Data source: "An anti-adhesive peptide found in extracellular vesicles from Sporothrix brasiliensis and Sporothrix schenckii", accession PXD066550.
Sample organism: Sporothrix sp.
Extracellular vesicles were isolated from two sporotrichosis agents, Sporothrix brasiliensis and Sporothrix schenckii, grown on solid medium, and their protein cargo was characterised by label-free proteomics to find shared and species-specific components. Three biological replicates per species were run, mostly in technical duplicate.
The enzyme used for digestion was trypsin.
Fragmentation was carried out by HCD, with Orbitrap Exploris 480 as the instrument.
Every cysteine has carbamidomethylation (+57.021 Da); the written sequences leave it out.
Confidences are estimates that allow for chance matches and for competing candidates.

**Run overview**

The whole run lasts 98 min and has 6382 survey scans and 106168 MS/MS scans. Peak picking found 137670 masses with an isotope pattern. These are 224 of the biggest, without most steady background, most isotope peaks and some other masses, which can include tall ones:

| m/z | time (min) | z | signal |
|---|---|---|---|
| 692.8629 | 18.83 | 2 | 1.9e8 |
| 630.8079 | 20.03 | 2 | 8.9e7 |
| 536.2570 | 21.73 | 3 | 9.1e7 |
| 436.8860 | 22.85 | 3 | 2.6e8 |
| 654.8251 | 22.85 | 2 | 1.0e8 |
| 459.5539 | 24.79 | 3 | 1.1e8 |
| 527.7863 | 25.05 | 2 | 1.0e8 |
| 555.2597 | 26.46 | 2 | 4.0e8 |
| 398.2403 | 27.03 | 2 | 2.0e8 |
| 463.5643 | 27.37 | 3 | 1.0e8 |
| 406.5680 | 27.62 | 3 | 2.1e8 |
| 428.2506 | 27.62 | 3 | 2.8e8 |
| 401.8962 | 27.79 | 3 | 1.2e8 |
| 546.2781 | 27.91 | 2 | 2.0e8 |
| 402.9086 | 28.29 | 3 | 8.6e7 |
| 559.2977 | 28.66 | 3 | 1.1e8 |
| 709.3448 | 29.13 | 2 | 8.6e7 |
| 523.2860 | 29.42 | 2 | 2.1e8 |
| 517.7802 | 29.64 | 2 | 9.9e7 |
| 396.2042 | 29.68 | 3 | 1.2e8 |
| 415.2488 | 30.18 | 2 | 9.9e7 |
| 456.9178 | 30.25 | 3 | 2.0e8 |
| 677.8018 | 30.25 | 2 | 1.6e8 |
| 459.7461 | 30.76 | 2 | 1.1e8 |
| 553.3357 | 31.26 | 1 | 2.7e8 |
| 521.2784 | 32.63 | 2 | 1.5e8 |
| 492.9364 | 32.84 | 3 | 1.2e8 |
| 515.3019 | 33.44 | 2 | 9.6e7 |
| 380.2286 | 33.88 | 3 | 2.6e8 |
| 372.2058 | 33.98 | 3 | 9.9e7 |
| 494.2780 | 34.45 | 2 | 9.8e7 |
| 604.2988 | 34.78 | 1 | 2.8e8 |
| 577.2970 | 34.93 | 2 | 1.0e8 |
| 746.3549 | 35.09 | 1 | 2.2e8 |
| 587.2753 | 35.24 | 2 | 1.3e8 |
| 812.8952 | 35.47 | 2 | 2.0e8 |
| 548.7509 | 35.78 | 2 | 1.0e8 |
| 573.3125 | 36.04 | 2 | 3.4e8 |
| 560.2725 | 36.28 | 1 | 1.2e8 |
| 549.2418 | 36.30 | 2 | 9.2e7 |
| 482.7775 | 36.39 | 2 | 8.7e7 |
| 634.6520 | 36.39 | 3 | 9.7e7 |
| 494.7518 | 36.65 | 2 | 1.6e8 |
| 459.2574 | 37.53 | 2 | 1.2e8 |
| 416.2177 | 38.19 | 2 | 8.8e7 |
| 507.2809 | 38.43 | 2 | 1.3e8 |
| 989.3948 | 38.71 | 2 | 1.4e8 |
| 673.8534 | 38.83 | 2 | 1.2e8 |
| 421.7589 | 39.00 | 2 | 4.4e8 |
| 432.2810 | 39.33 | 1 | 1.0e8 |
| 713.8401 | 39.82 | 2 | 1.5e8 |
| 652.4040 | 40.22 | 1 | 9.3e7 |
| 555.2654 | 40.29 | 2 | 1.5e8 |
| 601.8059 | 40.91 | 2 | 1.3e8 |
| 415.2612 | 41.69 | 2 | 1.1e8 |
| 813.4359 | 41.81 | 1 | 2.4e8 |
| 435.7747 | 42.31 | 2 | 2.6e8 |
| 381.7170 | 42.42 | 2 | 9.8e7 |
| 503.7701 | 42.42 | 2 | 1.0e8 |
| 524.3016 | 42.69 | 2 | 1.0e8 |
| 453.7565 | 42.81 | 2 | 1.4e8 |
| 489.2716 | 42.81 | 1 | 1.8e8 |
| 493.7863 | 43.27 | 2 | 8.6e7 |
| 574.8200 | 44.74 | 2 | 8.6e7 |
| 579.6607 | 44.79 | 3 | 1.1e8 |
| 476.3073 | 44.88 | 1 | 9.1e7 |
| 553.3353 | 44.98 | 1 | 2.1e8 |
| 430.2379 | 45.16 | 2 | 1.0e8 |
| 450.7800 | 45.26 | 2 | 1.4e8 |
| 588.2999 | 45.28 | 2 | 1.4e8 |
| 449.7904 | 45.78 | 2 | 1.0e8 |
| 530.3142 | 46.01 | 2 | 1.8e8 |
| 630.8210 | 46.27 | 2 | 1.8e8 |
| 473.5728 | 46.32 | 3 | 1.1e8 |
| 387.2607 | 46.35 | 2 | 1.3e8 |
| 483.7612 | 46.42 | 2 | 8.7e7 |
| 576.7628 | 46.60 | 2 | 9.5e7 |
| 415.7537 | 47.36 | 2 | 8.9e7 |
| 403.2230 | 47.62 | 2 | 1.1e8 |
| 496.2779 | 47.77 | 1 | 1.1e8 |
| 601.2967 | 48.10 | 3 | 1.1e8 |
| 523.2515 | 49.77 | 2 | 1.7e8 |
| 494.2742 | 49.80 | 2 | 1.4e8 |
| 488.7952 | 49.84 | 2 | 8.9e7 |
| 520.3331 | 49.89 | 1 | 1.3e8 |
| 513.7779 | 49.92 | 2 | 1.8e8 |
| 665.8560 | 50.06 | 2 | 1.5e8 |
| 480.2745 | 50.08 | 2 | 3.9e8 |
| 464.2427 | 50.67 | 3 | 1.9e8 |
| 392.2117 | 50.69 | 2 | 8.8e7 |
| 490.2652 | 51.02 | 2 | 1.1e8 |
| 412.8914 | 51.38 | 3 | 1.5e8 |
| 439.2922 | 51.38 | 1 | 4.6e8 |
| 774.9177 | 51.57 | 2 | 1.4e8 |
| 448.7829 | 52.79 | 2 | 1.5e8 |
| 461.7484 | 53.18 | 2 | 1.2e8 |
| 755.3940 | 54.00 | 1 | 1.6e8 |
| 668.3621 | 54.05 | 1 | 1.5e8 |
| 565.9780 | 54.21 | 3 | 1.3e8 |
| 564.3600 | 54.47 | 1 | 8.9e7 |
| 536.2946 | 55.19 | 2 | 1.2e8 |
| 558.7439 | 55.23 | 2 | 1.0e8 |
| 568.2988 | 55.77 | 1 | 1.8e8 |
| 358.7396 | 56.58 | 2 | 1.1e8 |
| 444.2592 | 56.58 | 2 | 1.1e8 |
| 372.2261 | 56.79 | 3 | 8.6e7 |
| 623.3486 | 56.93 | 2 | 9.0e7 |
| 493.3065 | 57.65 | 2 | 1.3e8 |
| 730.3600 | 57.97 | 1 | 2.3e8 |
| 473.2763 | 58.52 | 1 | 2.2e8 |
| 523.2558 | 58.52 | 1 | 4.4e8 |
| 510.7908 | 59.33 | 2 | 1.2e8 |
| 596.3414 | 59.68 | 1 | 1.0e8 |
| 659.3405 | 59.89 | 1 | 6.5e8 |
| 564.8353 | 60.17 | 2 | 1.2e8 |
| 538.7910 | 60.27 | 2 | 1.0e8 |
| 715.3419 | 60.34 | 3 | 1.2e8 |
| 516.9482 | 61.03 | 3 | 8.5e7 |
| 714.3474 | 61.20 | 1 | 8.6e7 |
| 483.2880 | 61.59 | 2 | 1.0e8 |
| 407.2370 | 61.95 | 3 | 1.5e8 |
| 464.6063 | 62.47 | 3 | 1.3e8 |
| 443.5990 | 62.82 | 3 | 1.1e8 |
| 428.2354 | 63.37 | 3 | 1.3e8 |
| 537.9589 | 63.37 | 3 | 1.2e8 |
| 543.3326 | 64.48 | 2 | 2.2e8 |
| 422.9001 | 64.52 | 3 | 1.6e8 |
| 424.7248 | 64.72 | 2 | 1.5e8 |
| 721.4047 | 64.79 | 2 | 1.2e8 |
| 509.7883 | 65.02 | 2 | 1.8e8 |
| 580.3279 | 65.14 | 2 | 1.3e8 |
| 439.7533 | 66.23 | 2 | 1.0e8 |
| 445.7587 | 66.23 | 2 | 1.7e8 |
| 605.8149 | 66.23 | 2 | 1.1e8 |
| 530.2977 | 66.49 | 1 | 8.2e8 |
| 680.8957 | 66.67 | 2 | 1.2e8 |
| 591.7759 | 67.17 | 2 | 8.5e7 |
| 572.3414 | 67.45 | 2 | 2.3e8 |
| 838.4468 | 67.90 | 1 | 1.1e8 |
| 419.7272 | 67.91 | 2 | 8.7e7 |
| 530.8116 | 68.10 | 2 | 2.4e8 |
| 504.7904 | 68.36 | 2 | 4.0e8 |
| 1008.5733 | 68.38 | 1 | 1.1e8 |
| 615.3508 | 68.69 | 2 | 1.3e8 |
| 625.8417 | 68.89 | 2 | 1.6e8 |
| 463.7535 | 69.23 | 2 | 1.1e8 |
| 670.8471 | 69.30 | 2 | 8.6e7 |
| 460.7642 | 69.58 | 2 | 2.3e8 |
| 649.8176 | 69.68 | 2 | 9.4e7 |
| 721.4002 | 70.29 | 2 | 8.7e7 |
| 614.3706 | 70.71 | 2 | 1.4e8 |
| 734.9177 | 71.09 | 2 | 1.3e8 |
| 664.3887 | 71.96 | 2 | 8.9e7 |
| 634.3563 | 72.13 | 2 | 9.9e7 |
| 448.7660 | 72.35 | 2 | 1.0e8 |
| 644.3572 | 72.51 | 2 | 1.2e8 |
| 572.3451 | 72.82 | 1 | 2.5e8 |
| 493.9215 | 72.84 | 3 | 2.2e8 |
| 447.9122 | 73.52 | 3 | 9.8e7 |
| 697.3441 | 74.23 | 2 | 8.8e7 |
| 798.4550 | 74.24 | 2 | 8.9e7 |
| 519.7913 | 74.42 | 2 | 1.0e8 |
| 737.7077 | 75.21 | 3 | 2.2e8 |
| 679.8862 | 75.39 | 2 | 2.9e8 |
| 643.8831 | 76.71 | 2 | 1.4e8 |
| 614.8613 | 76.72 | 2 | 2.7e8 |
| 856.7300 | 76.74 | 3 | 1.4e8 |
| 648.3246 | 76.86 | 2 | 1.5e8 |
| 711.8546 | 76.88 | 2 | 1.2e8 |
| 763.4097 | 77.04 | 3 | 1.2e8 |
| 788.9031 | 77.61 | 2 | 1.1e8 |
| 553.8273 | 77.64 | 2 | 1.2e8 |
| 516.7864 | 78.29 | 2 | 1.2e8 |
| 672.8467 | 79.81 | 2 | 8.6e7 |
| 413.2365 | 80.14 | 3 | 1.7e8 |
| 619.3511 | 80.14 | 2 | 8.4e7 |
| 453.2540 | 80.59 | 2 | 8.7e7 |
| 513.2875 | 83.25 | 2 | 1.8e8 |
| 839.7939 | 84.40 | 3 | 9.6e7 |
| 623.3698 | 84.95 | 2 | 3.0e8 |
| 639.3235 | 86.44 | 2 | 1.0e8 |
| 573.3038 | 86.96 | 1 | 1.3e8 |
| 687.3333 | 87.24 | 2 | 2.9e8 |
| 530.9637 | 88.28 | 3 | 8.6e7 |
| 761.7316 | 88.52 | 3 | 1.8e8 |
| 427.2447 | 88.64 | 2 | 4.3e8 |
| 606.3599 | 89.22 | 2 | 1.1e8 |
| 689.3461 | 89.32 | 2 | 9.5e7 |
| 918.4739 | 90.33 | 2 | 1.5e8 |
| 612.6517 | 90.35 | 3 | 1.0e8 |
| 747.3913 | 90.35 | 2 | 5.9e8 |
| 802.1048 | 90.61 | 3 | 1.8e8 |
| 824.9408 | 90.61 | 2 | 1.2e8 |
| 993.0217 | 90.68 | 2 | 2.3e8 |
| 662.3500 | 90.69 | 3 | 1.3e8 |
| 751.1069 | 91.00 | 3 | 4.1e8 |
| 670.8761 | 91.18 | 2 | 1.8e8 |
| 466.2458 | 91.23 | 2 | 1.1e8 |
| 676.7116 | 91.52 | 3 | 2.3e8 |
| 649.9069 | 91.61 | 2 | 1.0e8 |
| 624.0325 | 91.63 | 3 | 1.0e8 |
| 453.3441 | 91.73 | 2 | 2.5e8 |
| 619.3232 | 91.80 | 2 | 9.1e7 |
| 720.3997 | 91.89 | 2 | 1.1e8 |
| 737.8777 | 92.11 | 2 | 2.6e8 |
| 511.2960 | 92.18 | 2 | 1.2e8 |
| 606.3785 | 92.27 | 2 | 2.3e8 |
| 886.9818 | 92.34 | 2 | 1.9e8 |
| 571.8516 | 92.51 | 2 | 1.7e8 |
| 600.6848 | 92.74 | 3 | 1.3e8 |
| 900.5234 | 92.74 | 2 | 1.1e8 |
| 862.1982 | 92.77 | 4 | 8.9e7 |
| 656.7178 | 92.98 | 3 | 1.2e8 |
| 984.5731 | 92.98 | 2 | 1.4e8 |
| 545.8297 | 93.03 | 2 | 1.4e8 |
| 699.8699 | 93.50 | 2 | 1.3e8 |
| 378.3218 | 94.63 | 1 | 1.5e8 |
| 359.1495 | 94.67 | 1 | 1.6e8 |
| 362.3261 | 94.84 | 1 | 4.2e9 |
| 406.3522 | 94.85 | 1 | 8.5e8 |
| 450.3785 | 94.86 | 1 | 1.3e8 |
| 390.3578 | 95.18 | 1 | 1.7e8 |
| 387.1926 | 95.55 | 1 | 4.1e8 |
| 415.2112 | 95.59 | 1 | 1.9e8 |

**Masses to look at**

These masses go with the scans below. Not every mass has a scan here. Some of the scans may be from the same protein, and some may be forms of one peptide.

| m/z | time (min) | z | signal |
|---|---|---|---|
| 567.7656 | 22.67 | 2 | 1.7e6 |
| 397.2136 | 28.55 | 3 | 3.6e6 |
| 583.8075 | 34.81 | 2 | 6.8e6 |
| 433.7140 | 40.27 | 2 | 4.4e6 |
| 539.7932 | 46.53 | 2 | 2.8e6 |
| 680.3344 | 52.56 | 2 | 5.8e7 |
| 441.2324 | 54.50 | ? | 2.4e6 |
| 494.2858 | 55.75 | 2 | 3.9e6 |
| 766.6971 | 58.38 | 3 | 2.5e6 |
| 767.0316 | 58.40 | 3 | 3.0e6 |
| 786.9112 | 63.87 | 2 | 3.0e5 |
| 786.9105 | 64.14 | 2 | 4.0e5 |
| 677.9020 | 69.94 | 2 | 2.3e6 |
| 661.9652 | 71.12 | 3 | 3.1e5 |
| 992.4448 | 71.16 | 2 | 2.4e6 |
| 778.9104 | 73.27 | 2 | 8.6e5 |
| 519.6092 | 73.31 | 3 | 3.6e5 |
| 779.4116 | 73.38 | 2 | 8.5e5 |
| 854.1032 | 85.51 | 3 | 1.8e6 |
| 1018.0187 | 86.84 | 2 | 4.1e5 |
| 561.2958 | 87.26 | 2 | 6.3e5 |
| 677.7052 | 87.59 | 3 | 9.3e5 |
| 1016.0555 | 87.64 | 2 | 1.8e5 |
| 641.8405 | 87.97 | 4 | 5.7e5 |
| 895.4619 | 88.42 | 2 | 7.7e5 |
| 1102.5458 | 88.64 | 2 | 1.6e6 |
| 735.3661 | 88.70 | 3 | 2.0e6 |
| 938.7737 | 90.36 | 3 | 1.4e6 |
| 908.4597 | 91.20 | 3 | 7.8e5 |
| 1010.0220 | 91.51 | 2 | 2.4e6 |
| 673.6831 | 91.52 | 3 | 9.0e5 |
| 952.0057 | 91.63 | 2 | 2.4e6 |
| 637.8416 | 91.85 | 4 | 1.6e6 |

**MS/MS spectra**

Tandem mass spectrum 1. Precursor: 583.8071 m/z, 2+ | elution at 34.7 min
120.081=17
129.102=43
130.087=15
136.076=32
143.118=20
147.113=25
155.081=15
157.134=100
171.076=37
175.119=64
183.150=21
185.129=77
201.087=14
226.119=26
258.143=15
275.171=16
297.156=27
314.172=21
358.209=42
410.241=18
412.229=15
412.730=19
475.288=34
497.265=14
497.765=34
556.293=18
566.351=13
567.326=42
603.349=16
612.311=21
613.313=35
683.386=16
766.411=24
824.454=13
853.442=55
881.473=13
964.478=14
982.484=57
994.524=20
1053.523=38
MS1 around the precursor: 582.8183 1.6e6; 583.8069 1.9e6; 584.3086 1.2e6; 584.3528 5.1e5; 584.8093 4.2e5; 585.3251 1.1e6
Putative peptide: LAESYQSLQK, probability 99%
Ion assignments: 129.102 y1-H2O, 130.087 y1-NH3, 136.076 immonium Y, 147.113 y1, 157.134 a2, 185.129 b2, 201.087 int. AE, 258.143 y2-NH3, 275.171 y2, 314.172 b3, 475.288 y4, 603.349 y5, 766.411 y6, 853.442 y7, 964.478 y8-H2O, 982.484 y8, 1053.523 y9

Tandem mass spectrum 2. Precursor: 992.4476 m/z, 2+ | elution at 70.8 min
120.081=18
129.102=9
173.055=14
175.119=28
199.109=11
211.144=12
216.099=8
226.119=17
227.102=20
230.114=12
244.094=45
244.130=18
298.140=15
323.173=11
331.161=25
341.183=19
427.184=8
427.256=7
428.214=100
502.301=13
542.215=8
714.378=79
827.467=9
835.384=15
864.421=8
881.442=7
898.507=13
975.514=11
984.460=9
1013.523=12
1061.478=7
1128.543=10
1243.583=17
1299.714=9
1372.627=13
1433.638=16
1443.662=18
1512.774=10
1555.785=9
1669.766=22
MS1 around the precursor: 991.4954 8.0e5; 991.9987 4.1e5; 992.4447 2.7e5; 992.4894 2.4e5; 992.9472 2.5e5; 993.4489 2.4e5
Putative peptide: DGAAPEAEDDDAIPDLVDR, probability 99%
Ion assignments: 173.055 b2, 175.119 y1, 199.109 int. PE-CO, 211.144 int. IP, 216.099 a3, 227.102 int. PE, 244.094 b3, 298.140 int. APE, 427.184 int. PEAE, 502.301 y4, 542.215 int. PEAED, 714.378 y6, 827.467 y7, 835.384 y15(2+), 898.507 y8, 1013.523 y9, 1128.543 y10, 1243.583 y11, 1372.627 y12, 1443.662 y13, 1669.766 y15

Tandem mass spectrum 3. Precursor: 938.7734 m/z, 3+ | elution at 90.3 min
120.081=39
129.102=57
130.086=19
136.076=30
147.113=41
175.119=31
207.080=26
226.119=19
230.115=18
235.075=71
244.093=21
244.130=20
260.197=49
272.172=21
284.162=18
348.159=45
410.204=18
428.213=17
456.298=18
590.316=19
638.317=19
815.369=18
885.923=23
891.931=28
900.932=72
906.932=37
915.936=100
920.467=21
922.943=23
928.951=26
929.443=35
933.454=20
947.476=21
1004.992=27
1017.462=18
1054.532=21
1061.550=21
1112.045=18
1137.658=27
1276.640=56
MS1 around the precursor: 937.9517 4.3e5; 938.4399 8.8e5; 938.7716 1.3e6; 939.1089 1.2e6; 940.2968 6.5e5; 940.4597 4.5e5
Putative peptide: M[+15.9949]SLNEDVDLDEFISQKDDLSGADIK selected as M+1, probability 90%; alternatively M[+15.9949]SLN[+0.9840]EDVDLDEFISQKDDLSGADIK, probability 5%
A deamidated peptide is hard to tell from a heavier isotope of the unmodified one.
Ion assignments under the best match: 120.081 immonium F, 129.102 y1-H2O, 130.086 y1-NH3, 147.113 y1, 207.080 a2, 235.075 b2, 244.093 int. NE, 244.130 int. KD, 260.197 y2, 284.162 b3-CH4SO, 348.159 b3, 590.316 y6, 933.454 y9, 947.476 y17(2+), 1004.992 y18(2+), 1054.532 y19(2+), 1061.550 y10, 1112.045 y20(2+), 1276.640 y12

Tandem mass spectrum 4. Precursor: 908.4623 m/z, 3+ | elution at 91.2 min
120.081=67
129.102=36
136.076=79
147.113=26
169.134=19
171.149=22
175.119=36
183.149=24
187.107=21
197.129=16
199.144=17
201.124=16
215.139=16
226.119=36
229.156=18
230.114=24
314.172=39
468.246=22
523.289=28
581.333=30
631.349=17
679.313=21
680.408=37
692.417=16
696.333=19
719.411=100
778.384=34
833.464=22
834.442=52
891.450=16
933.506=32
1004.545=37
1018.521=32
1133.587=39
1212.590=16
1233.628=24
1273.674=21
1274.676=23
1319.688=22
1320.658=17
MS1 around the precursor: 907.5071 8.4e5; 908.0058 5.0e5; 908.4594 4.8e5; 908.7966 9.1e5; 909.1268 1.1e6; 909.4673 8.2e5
Putative peptide: VVDVFAM[+15.9949]PQSGTGVSVEAVDPVFQTK, probability 90%
Ion assignments: 120.081 immonium F, 129.102 y1-H2O, 147.113 y1, 169.134 int. PV-CO, 171.149 a2, 187.107 int. VS, 197.129 int. PV, 199.144 b2, 226.119 int. PQ, 230.114 int. QT, 314.172 b3, 523.289 y4, 631.349 b6, 719.411 y6, 778.384 b7, 834.442 y7, 933.506 y8, 1004.545 y9, 1133.587 y10, 1319.688 y12

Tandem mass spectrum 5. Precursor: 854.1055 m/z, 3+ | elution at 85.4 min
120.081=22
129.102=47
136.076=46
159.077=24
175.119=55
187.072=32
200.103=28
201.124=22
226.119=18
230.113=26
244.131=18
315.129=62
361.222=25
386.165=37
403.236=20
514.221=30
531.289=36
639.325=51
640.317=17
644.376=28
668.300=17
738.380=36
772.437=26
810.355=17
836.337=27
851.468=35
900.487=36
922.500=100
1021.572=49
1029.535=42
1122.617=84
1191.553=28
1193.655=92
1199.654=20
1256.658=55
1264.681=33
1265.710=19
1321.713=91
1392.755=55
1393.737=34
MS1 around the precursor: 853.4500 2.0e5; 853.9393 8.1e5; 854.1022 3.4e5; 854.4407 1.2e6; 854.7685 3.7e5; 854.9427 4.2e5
Putative peptide: LDKAPTESYADIGGLEQQIQEVR, probability 90%
Ion assignments: 136.076 immonium Y, 175.119 y1, 201.124 a2, 386.165 int. EQQ, 403.236 y3, 531.289 y4, 644.376 y5, 738.380 b7-NH3, 772.437 y6, 900.487 y7, 1029.535 y8, 1191.553 b11, 1199.654 y10, 1256.658 y11

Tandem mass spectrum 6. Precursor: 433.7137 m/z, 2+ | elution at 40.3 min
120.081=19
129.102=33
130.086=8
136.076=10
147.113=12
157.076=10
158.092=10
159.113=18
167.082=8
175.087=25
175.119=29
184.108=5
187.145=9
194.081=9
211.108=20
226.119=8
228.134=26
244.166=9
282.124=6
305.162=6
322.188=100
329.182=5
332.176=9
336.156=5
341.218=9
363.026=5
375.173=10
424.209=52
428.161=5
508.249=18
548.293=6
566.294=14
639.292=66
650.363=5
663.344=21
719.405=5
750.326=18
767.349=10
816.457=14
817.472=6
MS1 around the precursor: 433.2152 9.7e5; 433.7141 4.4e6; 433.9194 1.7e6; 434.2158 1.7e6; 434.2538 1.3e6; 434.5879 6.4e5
Putative peptide: VQMADFR, probability 98%
Ion assignments: 120.081 immonium F, 158.092 y1-NH3, 175.119 y1, 211.108 b2-NH3, 228.134 b2, 305.162 y2-NH3, 322.188 y2, 375.173 y6-H2O(2+), 508.249 y4, 639.292 y5, 750.326 y6-NH3, 767.349 y6

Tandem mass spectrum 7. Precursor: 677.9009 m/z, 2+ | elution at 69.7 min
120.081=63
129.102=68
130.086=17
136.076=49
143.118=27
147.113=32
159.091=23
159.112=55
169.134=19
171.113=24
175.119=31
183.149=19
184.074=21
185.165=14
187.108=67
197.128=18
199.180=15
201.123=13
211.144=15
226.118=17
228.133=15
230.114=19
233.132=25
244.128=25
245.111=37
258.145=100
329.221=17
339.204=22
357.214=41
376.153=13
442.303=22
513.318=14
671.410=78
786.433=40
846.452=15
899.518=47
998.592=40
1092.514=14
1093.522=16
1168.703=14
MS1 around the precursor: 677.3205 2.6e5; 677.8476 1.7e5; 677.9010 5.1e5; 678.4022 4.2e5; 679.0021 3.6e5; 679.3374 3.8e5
Putative peptide: SVAVVIDPIQSVK, probability 99%
Ion assignments: 129.102 y1-H2O, 130.086 y1-NH3, 143.118 int. VA-CO, 147.113 y1, 159.112 a2, 171.113 int. VA, 183.149 int. PI-CO, 187.108 b2, 211.144 int. PI, 258.145 b3, 329.221 a4, 339.204 b4-H2O, 357.214 b4, 671.410 y6, 786.433 y7, 899.518 y8, 998.592 y9, 1168.703 y11

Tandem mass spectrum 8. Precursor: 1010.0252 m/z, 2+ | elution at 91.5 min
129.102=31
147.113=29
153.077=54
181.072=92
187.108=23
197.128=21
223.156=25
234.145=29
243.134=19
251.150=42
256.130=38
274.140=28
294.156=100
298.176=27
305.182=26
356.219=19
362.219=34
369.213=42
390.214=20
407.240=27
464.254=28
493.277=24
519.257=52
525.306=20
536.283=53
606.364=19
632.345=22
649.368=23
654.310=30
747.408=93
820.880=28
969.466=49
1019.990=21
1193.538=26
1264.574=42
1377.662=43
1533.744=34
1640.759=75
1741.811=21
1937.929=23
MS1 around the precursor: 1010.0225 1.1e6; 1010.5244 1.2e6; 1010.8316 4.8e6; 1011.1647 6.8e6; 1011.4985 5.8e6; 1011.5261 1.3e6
Putative peptide: SVSIVGVLADDTDPSVSVMK, probability 90%
Ion assignments: 129.102 y1-H2O, 147.113 y1, 187.108 b2, 256.130 b3-H2O, 274.140 b3, 369.213 b4-H2O, 464.254 y4, 525.306 b6-H2O, 632.345 y6-H2O, 747.408 y7, 1193.538 y11, 1264.574 y12, 1377.662 y13, 1533.744 y15

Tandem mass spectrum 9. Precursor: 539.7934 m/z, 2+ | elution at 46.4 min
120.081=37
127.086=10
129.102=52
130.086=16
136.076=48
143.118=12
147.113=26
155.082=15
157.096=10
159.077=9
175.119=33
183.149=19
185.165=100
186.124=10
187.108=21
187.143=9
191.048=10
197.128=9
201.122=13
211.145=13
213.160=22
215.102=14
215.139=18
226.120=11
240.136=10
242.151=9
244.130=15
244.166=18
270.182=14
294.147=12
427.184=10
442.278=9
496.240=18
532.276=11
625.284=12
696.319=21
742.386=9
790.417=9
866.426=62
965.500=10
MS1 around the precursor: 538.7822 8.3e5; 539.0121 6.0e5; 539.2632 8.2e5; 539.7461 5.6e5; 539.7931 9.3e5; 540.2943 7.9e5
Putative peptide: LVGLAEGYEK, probability 99%
Ion assignments: 129.102 y1-H2O, 130.086 y1-NH3, 136.076 immonium Y, 147.113 y1, 157.096 int. VG, 185.165 a2, 213.160 b2, 242.151 int. GLA, 270.182 b3, 496.240 y4, 625.284 y5, 696.319 y6, 866.426 y8, 965.500 y9

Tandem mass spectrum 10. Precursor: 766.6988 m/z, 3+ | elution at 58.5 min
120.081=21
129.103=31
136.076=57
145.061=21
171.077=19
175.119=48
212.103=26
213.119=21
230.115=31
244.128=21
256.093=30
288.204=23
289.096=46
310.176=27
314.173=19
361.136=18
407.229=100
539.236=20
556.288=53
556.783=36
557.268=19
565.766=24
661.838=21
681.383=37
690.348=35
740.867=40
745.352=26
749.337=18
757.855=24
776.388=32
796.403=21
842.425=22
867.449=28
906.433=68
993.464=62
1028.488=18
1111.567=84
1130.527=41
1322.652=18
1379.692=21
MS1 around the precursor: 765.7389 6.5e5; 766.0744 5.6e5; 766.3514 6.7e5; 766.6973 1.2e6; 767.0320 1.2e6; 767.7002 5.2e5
Putative peptide: GSETSGDLATGPNPFADQHQLR, probability 99%
Ion assignments: 120.081 immonium F, 145.061 b2, 175.119 y1, 212.103 int. PN, 230.115 int. ATG, 256.093 b3-H2O, 288.204 y2, 361.136 int. TSGD, 556.288 y9(2+), 661.838 y11(2+), 681.383 y5, 690.348 y12(2+), 740.867 y13(2+), 776.388 y14(2+), 796.403 y6, 867.449 y7, 1111.567 y9, 1322.652 y11, 1379.692 y12

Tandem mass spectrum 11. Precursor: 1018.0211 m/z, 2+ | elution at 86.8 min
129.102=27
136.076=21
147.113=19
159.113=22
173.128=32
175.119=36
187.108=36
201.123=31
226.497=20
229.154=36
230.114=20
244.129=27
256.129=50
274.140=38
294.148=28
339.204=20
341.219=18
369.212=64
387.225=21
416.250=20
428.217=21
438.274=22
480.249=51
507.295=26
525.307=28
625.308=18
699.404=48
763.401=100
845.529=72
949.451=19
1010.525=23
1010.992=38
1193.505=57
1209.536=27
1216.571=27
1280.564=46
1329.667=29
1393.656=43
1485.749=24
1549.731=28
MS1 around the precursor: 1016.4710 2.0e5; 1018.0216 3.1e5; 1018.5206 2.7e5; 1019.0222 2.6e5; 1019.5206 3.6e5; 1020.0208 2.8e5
Against scan 8, this peptide measures about 15.99 Da heavier. The peaks in common include that scan's b2, b3 and y1. Shifted by that mass: that scan's y4 to 480.249, y7 to 763.401, y11 to 1209.536, y12 to 1280.564, y13 to 1393.656.
Putative peptide: SVSIVGVLADDTDPSVSVM[+15.9949]K, probability 99%
Ion assignments: 129.102 y1-H2O, 147.113 y1, 159.113 a2, 173.128 int. SI-CO, 187.108 b2, 201.123 int. SI, 256.129 b3-H2O, 274.140 b3, 294.148 y2, 341.219 int. GVLA, 369.212 b4-H2O, 387.225 b4, 416.250 y4-CH4SO, 480.249 y4, 525.307 b6-H2O, 699.404 y7-CH4SO, 763.401 y7, 1209.536 y11, 1216.571 y12-CH4SO, 1280.564 y12, 1393.656 y13, 1485.749 y15-CH4SO, 1549.731 y15

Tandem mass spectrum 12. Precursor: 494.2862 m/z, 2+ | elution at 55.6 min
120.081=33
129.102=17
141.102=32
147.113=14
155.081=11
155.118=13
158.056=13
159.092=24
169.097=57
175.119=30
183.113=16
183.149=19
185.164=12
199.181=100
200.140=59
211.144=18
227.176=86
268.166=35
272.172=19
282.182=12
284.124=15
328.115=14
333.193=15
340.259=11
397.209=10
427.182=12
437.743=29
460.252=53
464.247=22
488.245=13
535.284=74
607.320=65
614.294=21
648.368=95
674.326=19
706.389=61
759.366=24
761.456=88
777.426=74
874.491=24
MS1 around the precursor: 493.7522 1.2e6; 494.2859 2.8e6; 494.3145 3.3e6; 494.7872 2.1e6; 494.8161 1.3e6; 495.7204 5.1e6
Putative peptide: LPAVFPTSR, probability 99%
Ion assignments: 120.081 immonium F, 175.119 y1, 183.149 a2, 211.144 b2, 268.166 int. PAV, 282.182 b3, 437.743 y8(2+), 460.252 y4, 607.320 y5, 706.389 y6, 777.426 y7

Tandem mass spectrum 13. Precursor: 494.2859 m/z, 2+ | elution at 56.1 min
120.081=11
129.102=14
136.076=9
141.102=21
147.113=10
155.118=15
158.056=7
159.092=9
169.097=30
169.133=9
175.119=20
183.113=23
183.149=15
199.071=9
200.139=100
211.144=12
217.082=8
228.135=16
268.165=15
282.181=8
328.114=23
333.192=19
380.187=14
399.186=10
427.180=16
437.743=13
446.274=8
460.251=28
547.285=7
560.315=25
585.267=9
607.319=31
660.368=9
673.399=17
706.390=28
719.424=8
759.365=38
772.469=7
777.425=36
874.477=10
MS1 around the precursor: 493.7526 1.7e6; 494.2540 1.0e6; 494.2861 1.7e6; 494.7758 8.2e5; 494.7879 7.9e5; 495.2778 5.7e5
Same precursor as scan 12. The peaks in common include that scan's b2, b3, y1, y4, y5, y6, y7 and y8(2+).
Putative peptide: LPAVFPTSR, probability 99%
Ion assignments: 120.081 immonium F, 175.119 y1, 183.149 a2, 211.144 b2, 268.165 int. PAV, 282.181 b3, 437.743 y8(2+), 460.251 y4, 607.319 y5, 706.390 y6, 777.425 y7, 874.477 y8

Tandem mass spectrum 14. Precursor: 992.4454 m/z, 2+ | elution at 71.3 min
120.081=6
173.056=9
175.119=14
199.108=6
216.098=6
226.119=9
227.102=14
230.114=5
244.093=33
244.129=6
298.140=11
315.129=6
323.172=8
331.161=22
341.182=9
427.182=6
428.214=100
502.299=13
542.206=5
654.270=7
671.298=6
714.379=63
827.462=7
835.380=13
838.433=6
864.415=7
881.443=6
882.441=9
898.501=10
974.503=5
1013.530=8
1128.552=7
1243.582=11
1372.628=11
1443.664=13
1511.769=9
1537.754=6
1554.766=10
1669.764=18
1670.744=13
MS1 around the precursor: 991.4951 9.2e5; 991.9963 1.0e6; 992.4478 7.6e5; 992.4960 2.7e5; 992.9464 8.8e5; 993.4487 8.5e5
The same precursor as scan 2. Recurring here: scan 2's y8, y9, y10, y11, y12, y13, y15 and y15(2+).
Putative peptide: DGAAPEAEDDDAIPDLVDR, probability 99%
Ion assignments: 173.056 b2, 175.119 y1, 199.108 int. PE-CO, 216.098 a3, 227.102 int. PE, 244.093 b3, 298.140 int. APE, 315.129 b4, 427.182 int. PEAE, 502.299 y4, 542.206 int. PEAED, 714.379 y6, 827.462 y7, 835.380 y15(2+), 898.501 y8, 1013.530 y9, 1128.552 y10, 1243.582 y11, 1372.628 y12, 1443.664 y13, 1669.764 y15

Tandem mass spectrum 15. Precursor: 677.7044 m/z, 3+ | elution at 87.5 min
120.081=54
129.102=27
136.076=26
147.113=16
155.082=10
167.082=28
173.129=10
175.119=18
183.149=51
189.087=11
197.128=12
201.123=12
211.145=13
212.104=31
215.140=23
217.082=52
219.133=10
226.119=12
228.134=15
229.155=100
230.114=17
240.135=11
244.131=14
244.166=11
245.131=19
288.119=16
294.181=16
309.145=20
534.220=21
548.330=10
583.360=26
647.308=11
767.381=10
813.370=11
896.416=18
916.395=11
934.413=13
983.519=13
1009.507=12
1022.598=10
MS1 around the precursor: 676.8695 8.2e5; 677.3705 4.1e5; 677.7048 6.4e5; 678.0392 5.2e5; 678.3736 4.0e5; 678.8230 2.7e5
Putative peptide: KLNVQPITQIEEVNMFK, probability 90%
Ion assignments: 120.081 immonium F, 129.102 y1-H2O, 147.113 y1, 294.181 y2, 583.360 b5, 767.381 y6, 896.416 y7, 1009.507 y8, 1022.598 b9

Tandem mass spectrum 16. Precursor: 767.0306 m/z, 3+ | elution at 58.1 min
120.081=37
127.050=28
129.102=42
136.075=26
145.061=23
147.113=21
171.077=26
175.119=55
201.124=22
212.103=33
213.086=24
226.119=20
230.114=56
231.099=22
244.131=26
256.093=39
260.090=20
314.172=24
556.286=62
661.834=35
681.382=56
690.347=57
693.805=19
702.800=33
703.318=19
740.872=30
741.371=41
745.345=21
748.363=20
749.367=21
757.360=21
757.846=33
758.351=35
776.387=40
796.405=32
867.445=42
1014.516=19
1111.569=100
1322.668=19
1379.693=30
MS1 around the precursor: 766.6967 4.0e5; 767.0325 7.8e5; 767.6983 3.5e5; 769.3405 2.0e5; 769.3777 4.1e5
Putative peptide: GSETSGDLATGPNPFADQHQLR selected as M+1, probability 99%
Ion assignments: 120.081 immonium F, 127.050 b2-H2O, 145.061 b2, 175.119 y1, 212.103 int. PN, 213.086 int. ET-H2O, 230.114 int. ATG, 231.099 int. ET, 256.093 b3-H2O, 260.090 int. SGD, 556.286 y9(2+), 661.834 y11(2+), 681.382 y5, 690.347 y12(2+), 740.872 y13(2+), 741.371 y13(2+)+i, 776.387 y14(2+), 796.405 y6, 867.445 y7, 1014.516 y8, 1111.569 y9, 1322.668 y11, 1379.693 y12

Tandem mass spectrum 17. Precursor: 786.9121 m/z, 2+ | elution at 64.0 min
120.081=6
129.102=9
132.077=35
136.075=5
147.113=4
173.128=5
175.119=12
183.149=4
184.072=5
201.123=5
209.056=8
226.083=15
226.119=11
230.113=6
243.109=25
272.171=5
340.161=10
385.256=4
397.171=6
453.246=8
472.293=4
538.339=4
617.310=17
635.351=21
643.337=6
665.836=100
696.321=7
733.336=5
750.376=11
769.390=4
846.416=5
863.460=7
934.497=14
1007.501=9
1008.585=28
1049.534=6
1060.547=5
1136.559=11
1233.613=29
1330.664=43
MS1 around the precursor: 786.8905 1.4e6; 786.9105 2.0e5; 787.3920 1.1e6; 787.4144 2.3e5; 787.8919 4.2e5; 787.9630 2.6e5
Putative peptide: SISPQTLIM[+15.9949]GQEPR, probability 90%
Ion assignments: 173.128 a2, 175.119 y1, 201.123 b2, 272.171 y2, 643.337 y11(2+), 733.336 y6, 846.416 y7, 1060.547 y9

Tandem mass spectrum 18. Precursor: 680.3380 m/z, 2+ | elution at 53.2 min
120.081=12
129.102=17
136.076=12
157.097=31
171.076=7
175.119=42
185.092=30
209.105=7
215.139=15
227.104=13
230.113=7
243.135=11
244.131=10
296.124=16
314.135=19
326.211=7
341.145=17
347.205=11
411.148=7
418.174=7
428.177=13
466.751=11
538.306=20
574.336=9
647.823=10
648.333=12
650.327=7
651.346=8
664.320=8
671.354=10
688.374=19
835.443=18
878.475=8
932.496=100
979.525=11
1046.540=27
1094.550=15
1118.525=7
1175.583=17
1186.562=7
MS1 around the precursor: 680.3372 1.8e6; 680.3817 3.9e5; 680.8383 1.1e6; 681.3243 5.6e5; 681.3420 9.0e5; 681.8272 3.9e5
Putative peptide: SPENPFNQVTAR, probability 99%
Ion assignments: 120.081 immonium F, 157.097 a2, 175.119 y1, 185.092 b2, 227.104 int. PE, 296.124 b3-H2O, 314.135 b3, 341.145 int. PEN, 347.205 y3, 411.148 b4-NH3, 428.177 b4, 466.751 y8(2+), 574.336 y5, 671.354 y6-NH3, 688.374 y6, 835.443 y7, 932.496 y8, 1046.540 y9, 1175.583 y10

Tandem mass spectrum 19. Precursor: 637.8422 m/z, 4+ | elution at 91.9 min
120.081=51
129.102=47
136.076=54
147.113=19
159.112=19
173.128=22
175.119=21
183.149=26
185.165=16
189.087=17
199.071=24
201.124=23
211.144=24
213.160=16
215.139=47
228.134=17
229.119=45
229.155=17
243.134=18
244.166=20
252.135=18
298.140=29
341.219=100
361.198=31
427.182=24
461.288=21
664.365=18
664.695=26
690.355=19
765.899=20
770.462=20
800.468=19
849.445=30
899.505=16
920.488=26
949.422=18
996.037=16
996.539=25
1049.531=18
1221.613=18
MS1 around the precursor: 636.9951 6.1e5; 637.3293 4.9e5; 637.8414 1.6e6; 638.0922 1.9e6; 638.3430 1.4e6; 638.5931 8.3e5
Putative peptide: ESVELPLLHPELYEEMGIKPPK, probability 90%
Ion assignments: 129.102 y1-H2O, 136.076 immonium Y, 147.113 y1, 189.087 a2, 199.071 b2-H2O, 244.166 y2, 298.140 b3-H2O, 341.219 y3, 427.182 b4-H2O, 461.288 int. PLLH, 664.365 y17(3+), 664.695 y17(3+)+i, 765.899 y13(2+), 770.462 y7, 899.505 y8, 996.037 y17(2+), 996.539 y17(2+)+i

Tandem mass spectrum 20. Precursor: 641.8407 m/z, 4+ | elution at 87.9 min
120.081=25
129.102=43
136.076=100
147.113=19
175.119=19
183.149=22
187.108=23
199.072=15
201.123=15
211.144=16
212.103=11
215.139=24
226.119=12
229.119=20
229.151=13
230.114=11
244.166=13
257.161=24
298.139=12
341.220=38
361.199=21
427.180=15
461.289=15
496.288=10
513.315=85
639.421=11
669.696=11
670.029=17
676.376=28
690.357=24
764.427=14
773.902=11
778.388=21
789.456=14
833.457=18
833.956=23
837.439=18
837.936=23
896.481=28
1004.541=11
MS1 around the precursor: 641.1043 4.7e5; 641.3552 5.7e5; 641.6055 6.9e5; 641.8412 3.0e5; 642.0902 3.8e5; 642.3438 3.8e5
Against scan 19, this peptide measures about 15.99 Da heavier. Shared peaks include scan 19's y1, y2 and y3. Moved by the same mass, divided by the ion's charge: that scan's y13(2+) to 773.902, y17(3+) to 669.696.
Putative peptide: ESVELPLLHPELYEEM[+15.9949]GIKPPK, probability 90%
Ion assignments: 129.102 y1-H2O, 136.076 immonium Y, 147.113 y1, 199.072 b2-H2O, 244.166 y2, 298.139 b3-H2O, 341.220 y3, 427.180 b4-H2O, 461.289 int. PLLH, 639.421 y6, 669.696 y17(3+), 670.029 y17(3+)+i, 773.902 y13(2+)

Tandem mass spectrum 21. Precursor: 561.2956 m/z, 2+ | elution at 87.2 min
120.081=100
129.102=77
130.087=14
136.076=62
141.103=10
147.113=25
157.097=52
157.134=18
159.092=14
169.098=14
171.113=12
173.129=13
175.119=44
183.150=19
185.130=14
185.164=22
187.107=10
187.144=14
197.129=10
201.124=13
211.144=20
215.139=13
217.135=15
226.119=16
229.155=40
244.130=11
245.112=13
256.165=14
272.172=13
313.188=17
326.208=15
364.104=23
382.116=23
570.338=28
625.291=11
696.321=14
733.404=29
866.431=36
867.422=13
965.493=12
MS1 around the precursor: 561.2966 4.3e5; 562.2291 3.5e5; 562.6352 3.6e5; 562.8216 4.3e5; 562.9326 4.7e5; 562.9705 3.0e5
Compared with scan 9, the neutral mass is about 43.00 Da heavier. Recurring here: that scan's y1, y5, y6, y8 and y9. Moved by the same mass: scan 9's b2 to 256.165, b3 to 313.188.
Putative peptide: [+43.0058]-LVGLAEGYEK, probability 85%
Ion assignments: 129.102 a1, 130.087 y1-NH3, 136.076 immonium Y, 147.113 y1, 157.097 b1, 256.165 b2, 313.188 b3, 625.291 y5, 696.321 y6, 866.431 y8, 965.493 y9

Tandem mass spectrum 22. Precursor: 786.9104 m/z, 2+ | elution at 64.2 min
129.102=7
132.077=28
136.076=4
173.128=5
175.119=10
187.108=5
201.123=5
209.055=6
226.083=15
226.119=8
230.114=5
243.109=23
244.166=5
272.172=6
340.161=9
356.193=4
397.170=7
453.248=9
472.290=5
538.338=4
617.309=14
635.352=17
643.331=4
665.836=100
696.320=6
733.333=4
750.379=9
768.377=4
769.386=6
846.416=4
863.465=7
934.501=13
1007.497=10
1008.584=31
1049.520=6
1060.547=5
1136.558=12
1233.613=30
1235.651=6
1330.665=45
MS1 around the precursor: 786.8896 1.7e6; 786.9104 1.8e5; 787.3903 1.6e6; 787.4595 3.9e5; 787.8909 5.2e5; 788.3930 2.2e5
The same precursor as scan 17 and at about the same time. The peaks in common include that scan's b2, y1, y2, y6, y7, y9 and y11(2+).
Putative peptide: SISPQTLIM[+15.9949]GQEPR, probability 90%
Ion assignments: 173.128 a2, 175.119 y1, 201.123 b2, 272.172 y2, 643.331 y11(2+), 733.333 y6, 846.416 y7, 1060.547 y9

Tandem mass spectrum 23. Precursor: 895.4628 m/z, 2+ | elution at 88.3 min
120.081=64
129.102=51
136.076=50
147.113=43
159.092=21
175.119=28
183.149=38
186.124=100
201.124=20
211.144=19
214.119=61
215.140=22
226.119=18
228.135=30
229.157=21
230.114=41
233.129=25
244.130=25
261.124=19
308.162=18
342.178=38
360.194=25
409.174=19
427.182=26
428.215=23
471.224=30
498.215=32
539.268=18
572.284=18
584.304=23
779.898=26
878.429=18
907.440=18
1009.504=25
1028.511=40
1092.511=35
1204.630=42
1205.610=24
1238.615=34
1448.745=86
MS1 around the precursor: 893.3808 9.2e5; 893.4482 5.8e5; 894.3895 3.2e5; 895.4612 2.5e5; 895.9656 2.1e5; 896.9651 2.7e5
Against scan 15, this peptide measures about 241.18 Da lighter. Shared peaks include that scan's y1 and y8. Moved by the same mass: scan 15's b5 to 342.178 (b3 here).
Putative peptide: NVQPITQIEEVNMFK, probability 85%
Ion assignments: 120.081 immonium F, 129.102 y1-H2O, 147.113 y1, 186.124 a2, 214.119 b2, 342.178 b3, 539.268 y4, 779.898 y13-H2O(2+), 1009.504 y8, 1238.615 y10, 1448.745 y12

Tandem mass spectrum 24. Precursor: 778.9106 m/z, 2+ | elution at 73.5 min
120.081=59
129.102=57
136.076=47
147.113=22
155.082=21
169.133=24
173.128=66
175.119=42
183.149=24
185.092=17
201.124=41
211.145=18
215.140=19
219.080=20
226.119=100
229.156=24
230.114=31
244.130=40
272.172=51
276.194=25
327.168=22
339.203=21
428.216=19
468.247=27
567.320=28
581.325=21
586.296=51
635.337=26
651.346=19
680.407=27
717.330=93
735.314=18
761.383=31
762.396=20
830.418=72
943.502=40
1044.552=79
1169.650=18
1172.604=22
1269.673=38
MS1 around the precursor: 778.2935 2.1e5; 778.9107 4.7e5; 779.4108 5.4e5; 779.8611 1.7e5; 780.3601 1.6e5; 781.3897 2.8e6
Relative to scan 22, this peptide measures about 16.00 Da lighter. The peaks in common include that scan's b2, y1 and y2. Shifted by that mass, divided by the ion's charge: that scan's y6 to 717.330, y7 to 830.418, y9 to 1044.552, y11(2+) to 635.337.
Putative peptide: SISPQTLIMGQEPR, probability 99%
Ion assignments: 173.128 a2, 175.119 y1, 185.092 int. SP, 201.124 b2, 215.140 int. TL, 226.119 int. PQ, 230.114 int. QT, 272.172 y2, 327.168 int. PQT, 586.296 y5, 635.337 y11(2+), 717.330 y6, 830.418 y7, 943.502 y8, 1044.552 y9, 1172.604 y10, 1269.673 y11

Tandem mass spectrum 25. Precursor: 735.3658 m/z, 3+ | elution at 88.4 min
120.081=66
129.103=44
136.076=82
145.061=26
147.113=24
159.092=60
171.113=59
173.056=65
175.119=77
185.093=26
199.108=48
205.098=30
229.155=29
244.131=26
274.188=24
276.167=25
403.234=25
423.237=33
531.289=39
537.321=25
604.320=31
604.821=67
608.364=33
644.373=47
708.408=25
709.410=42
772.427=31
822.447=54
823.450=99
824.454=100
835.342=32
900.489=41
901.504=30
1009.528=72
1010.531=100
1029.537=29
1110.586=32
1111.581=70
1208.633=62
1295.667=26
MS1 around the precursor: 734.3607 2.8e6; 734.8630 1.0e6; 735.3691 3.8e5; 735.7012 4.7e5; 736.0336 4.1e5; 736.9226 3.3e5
Relative to scan 5, the neutral mass is about 356.22 Da lighter. Shared peaks include that scan's y1, y3, y4, y5, y6, y7 and y8. Shifted by that mass: that scan's b11 to 835.342 (b8 here).
Putative peptide: APTESYADIGGLEQQIQEVR, probability 90%
Ion assignments: 136.076 immonium Y, 175.119 y1, 274.188 y2, 403.234 y3, 531.289 y4, 644.373 y5, 772.427 y6, 835.342 b8, 900.489 y7, 1029.537 y8

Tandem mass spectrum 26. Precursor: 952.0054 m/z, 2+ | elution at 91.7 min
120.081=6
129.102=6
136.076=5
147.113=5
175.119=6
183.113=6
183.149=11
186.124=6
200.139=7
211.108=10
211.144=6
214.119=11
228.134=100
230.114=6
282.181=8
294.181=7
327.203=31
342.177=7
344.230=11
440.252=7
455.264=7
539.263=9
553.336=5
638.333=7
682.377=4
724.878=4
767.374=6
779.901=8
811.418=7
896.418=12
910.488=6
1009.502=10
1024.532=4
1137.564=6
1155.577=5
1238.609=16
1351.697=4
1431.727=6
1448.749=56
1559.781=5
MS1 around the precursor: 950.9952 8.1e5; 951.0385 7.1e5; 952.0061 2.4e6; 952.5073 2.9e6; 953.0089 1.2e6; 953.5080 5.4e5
Against scan 23, the neutral mass is about 113.09 Da heavier. The peaks in common include that scan's y1, y4, y8, y10 and y12. Moved by the same mass: scan 23's b2 to 327.203 (b3 here), b3 to 455.264 (b4 here).
Putative peptide: LNVQPITQIEEVNMFK, probability 99%
Ion assignments: 120.081 immonium F, 129.102 y1-H2O, 147.113 y1, 183.149 int. PI-CO, 186.124 int. NV-CO, 200.139 a2, 211.108 b2-NH3, 211.144 int. PI, 214.119 int. NV, 228.134 b2, 230.114 int. TQ, 294.181 y2, 327.203 b3, 342.177 int. NVQ, 440.252 int. QPIT, 455.264 b4, 539.263 y4, 553.336 int. PITQI, 638.333 y5, 682.377 int. PITQIE, 724.878 y12(2+), 767.374 y6, 779.901 y13-H2O(2+), 896.418 y7, 1009.502 y8, 1137.564 y9, 1238.609 y10, 1351.697 y11, 1431.727 y12-NH3, 1448.749 y12, 1559.781 y13-NH3

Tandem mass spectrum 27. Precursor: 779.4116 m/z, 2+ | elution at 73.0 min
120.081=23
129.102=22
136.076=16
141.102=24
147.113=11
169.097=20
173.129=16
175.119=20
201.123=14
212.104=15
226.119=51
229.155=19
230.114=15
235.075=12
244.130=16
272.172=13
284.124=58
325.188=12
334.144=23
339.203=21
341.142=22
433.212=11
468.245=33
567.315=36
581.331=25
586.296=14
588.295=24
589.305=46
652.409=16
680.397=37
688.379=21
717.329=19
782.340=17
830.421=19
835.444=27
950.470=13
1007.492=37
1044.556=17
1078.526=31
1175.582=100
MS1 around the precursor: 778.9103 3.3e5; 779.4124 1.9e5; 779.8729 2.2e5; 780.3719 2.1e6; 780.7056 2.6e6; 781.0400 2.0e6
Putative peptide: SISPQTLIMGQEPR selected as M+1, probability 90%
Ion assignments: 173.129 a2, 175.119 y1, 201.123 b2, 272.172 y2, 586.296 y5, 717.329 y6, 830.421 y7, 1044.556 y9

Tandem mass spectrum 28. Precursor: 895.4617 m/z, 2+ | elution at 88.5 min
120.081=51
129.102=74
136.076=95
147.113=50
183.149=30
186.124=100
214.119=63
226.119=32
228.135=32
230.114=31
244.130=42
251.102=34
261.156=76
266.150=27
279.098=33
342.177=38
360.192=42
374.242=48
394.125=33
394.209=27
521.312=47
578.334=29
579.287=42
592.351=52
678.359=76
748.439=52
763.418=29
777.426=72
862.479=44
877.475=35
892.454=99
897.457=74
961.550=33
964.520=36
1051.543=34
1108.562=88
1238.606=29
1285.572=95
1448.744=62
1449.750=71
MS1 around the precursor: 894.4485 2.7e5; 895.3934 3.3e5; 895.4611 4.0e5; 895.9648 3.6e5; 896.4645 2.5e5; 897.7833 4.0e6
The same precursor as scan 23 and at about the same time. Shared peaks include that scan's b2, b3, y1, y10 and y12.
Putative peptide: NVQPITQIEEVNMFK, probability 70%
Ion assignments: 120.081 immonium F, 129.102 y1-H2O, 147.113 y1, 186.124 a2, 214.119 b2, 342.177 b3, 877.475 b8-NH3, 1238.606 y10, 1448.744 y12, 1449.750 y12+i

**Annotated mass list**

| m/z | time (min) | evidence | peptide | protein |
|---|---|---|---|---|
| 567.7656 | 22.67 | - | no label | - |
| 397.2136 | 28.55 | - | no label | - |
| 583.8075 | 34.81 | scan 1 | LAESYQSLQK | EGD1 |
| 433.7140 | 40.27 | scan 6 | VQMADFR | RPT2 |
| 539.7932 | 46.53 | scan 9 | LVGLAEGYEK | RPN11 |
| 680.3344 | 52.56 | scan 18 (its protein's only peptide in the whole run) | SPENPFNQVTAR | Uncharacterized protein (A0ABP0DKW8) (rests on one peptide) |
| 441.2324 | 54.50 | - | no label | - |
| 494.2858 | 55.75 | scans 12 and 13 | LPAVFPTSR | RPT2 |
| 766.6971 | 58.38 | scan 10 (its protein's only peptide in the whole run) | GSETSGDLATGPNPFADQHQLR | Uncharacterized protein (A0ABP0D4A3) (rests on one peptide) |
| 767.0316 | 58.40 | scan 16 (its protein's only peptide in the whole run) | GSETSGDLATGPNPFADQHQLR selected as M+1 | Uncharacterized protein (A0ABP0D4A3) (rests on one peptide) |
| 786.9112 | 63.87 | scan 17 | SISPQTLIM[+15.9949]GQEPR | RPN11 |
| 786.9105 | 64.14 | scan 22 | SISPQTLIM[+15.9949]GQEPR | RPN11 |
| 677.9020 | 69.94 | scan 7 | SVAVVIDPIQSVK | RPN11 |
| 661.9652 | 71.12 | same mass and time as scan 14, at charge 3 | DGAAPEAEDDDAIPDLVDR | EGD1 |
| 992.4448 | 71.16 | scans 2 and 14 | DGAAPEAEDDDAIPDLVDR | EGD1 |
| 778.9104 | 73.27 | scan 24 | SISPQTLIMGQEPR | RPN11 |
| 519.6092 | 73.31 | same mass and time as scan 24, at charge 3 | SISPQTLIMGQEPR | RPN11 |
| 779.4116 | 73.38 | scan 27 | SISPQTLIMGQEPR selected as M+1 | RPN11 |
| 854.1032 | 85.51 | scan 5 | LDKAPTESYADIGGLEQQIQEVR | RPT2 |
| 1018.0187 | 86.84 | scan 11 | SVSIVGVLADDTDPSVSVM[+15.9949]K | RPT2 |
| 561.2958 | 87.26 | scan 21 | [+43.0058]-LVGLAEGYEK | RPN11 |
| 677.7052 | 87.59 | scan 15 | KLNVQPITQIEEVNMFK | EGD1 |
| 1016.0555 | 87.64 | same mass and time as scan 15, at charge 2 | KLNVQPITQIEEVNMFK | EGD1 |
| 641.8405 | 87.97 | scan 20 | ESVELPLLHPELYEEM[+15.9949]GIKPPK | RPT2 |
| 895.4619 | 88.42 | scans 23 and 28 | NVQPITQIEEVNMFK | EGD1 |
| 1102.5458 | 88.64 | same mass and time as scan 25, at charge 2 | APTESYADIGGLEQQIQEVR | RPT2 |
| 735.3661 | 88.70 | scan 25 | APTESYADIGGLEQQIQEVR | RPT2 |
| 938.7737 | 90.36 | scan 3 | M[+15.9949]SLNEDVDLDEFISQKDDLSGADIK selected as M+1 | RPT2 |
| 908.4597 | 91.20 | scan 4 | VVDVFAM[+15.9949]PQSGTGVSVEAVDPVFQTK | RPN11 |
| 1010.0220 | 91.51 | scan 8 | SVSIVGVLADDTDPSVSVMK | RPT2 |
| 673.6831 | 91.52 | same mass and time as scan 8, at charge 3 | SVSIVGVLADDTDPSVSVMK | RPT2 |
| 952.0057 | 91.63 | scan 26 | LNVQPITQIEEVNMFK | EGD1 |
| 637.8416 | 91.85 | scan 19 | ESVELPLLHPELYEEMGIKPPK | RPT2 |

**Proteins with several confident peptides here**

- Scans 1, 2, 14, 15, 23 and 26: 5 peptides of Nascent polypeptide-associated complex subunit beta (EGD1, A0ABP0BIA6, Sporothrix eucalyptigena). These scans cover residues 47-63, 118-127 and 135-153 of its 160 residues. Scan 28 may belong here too.
- Scans 3, 5, 6, 8, 11, 12, 13, 19, 20 and 25: 7 peptides of ATPase of 26S proteasome regulatory subunit 4 (RPT2, A0ABP0CNQ1, Sporothrix eucalyptigena). These scans cover residues 48-56, 175-239, 391-415 and 433-439 of its 459 residues.
- Scans 4, 7, 9, 17, 21, 22, 24 and 27: 4 peptides of Multicatalytic endopeptidase (RPN11, A0ABP0BDY6, Sporothrix eucalyptigena). These scans cover residues 72-97, 143-155, 165-178 and 251-260 of its 334 residues.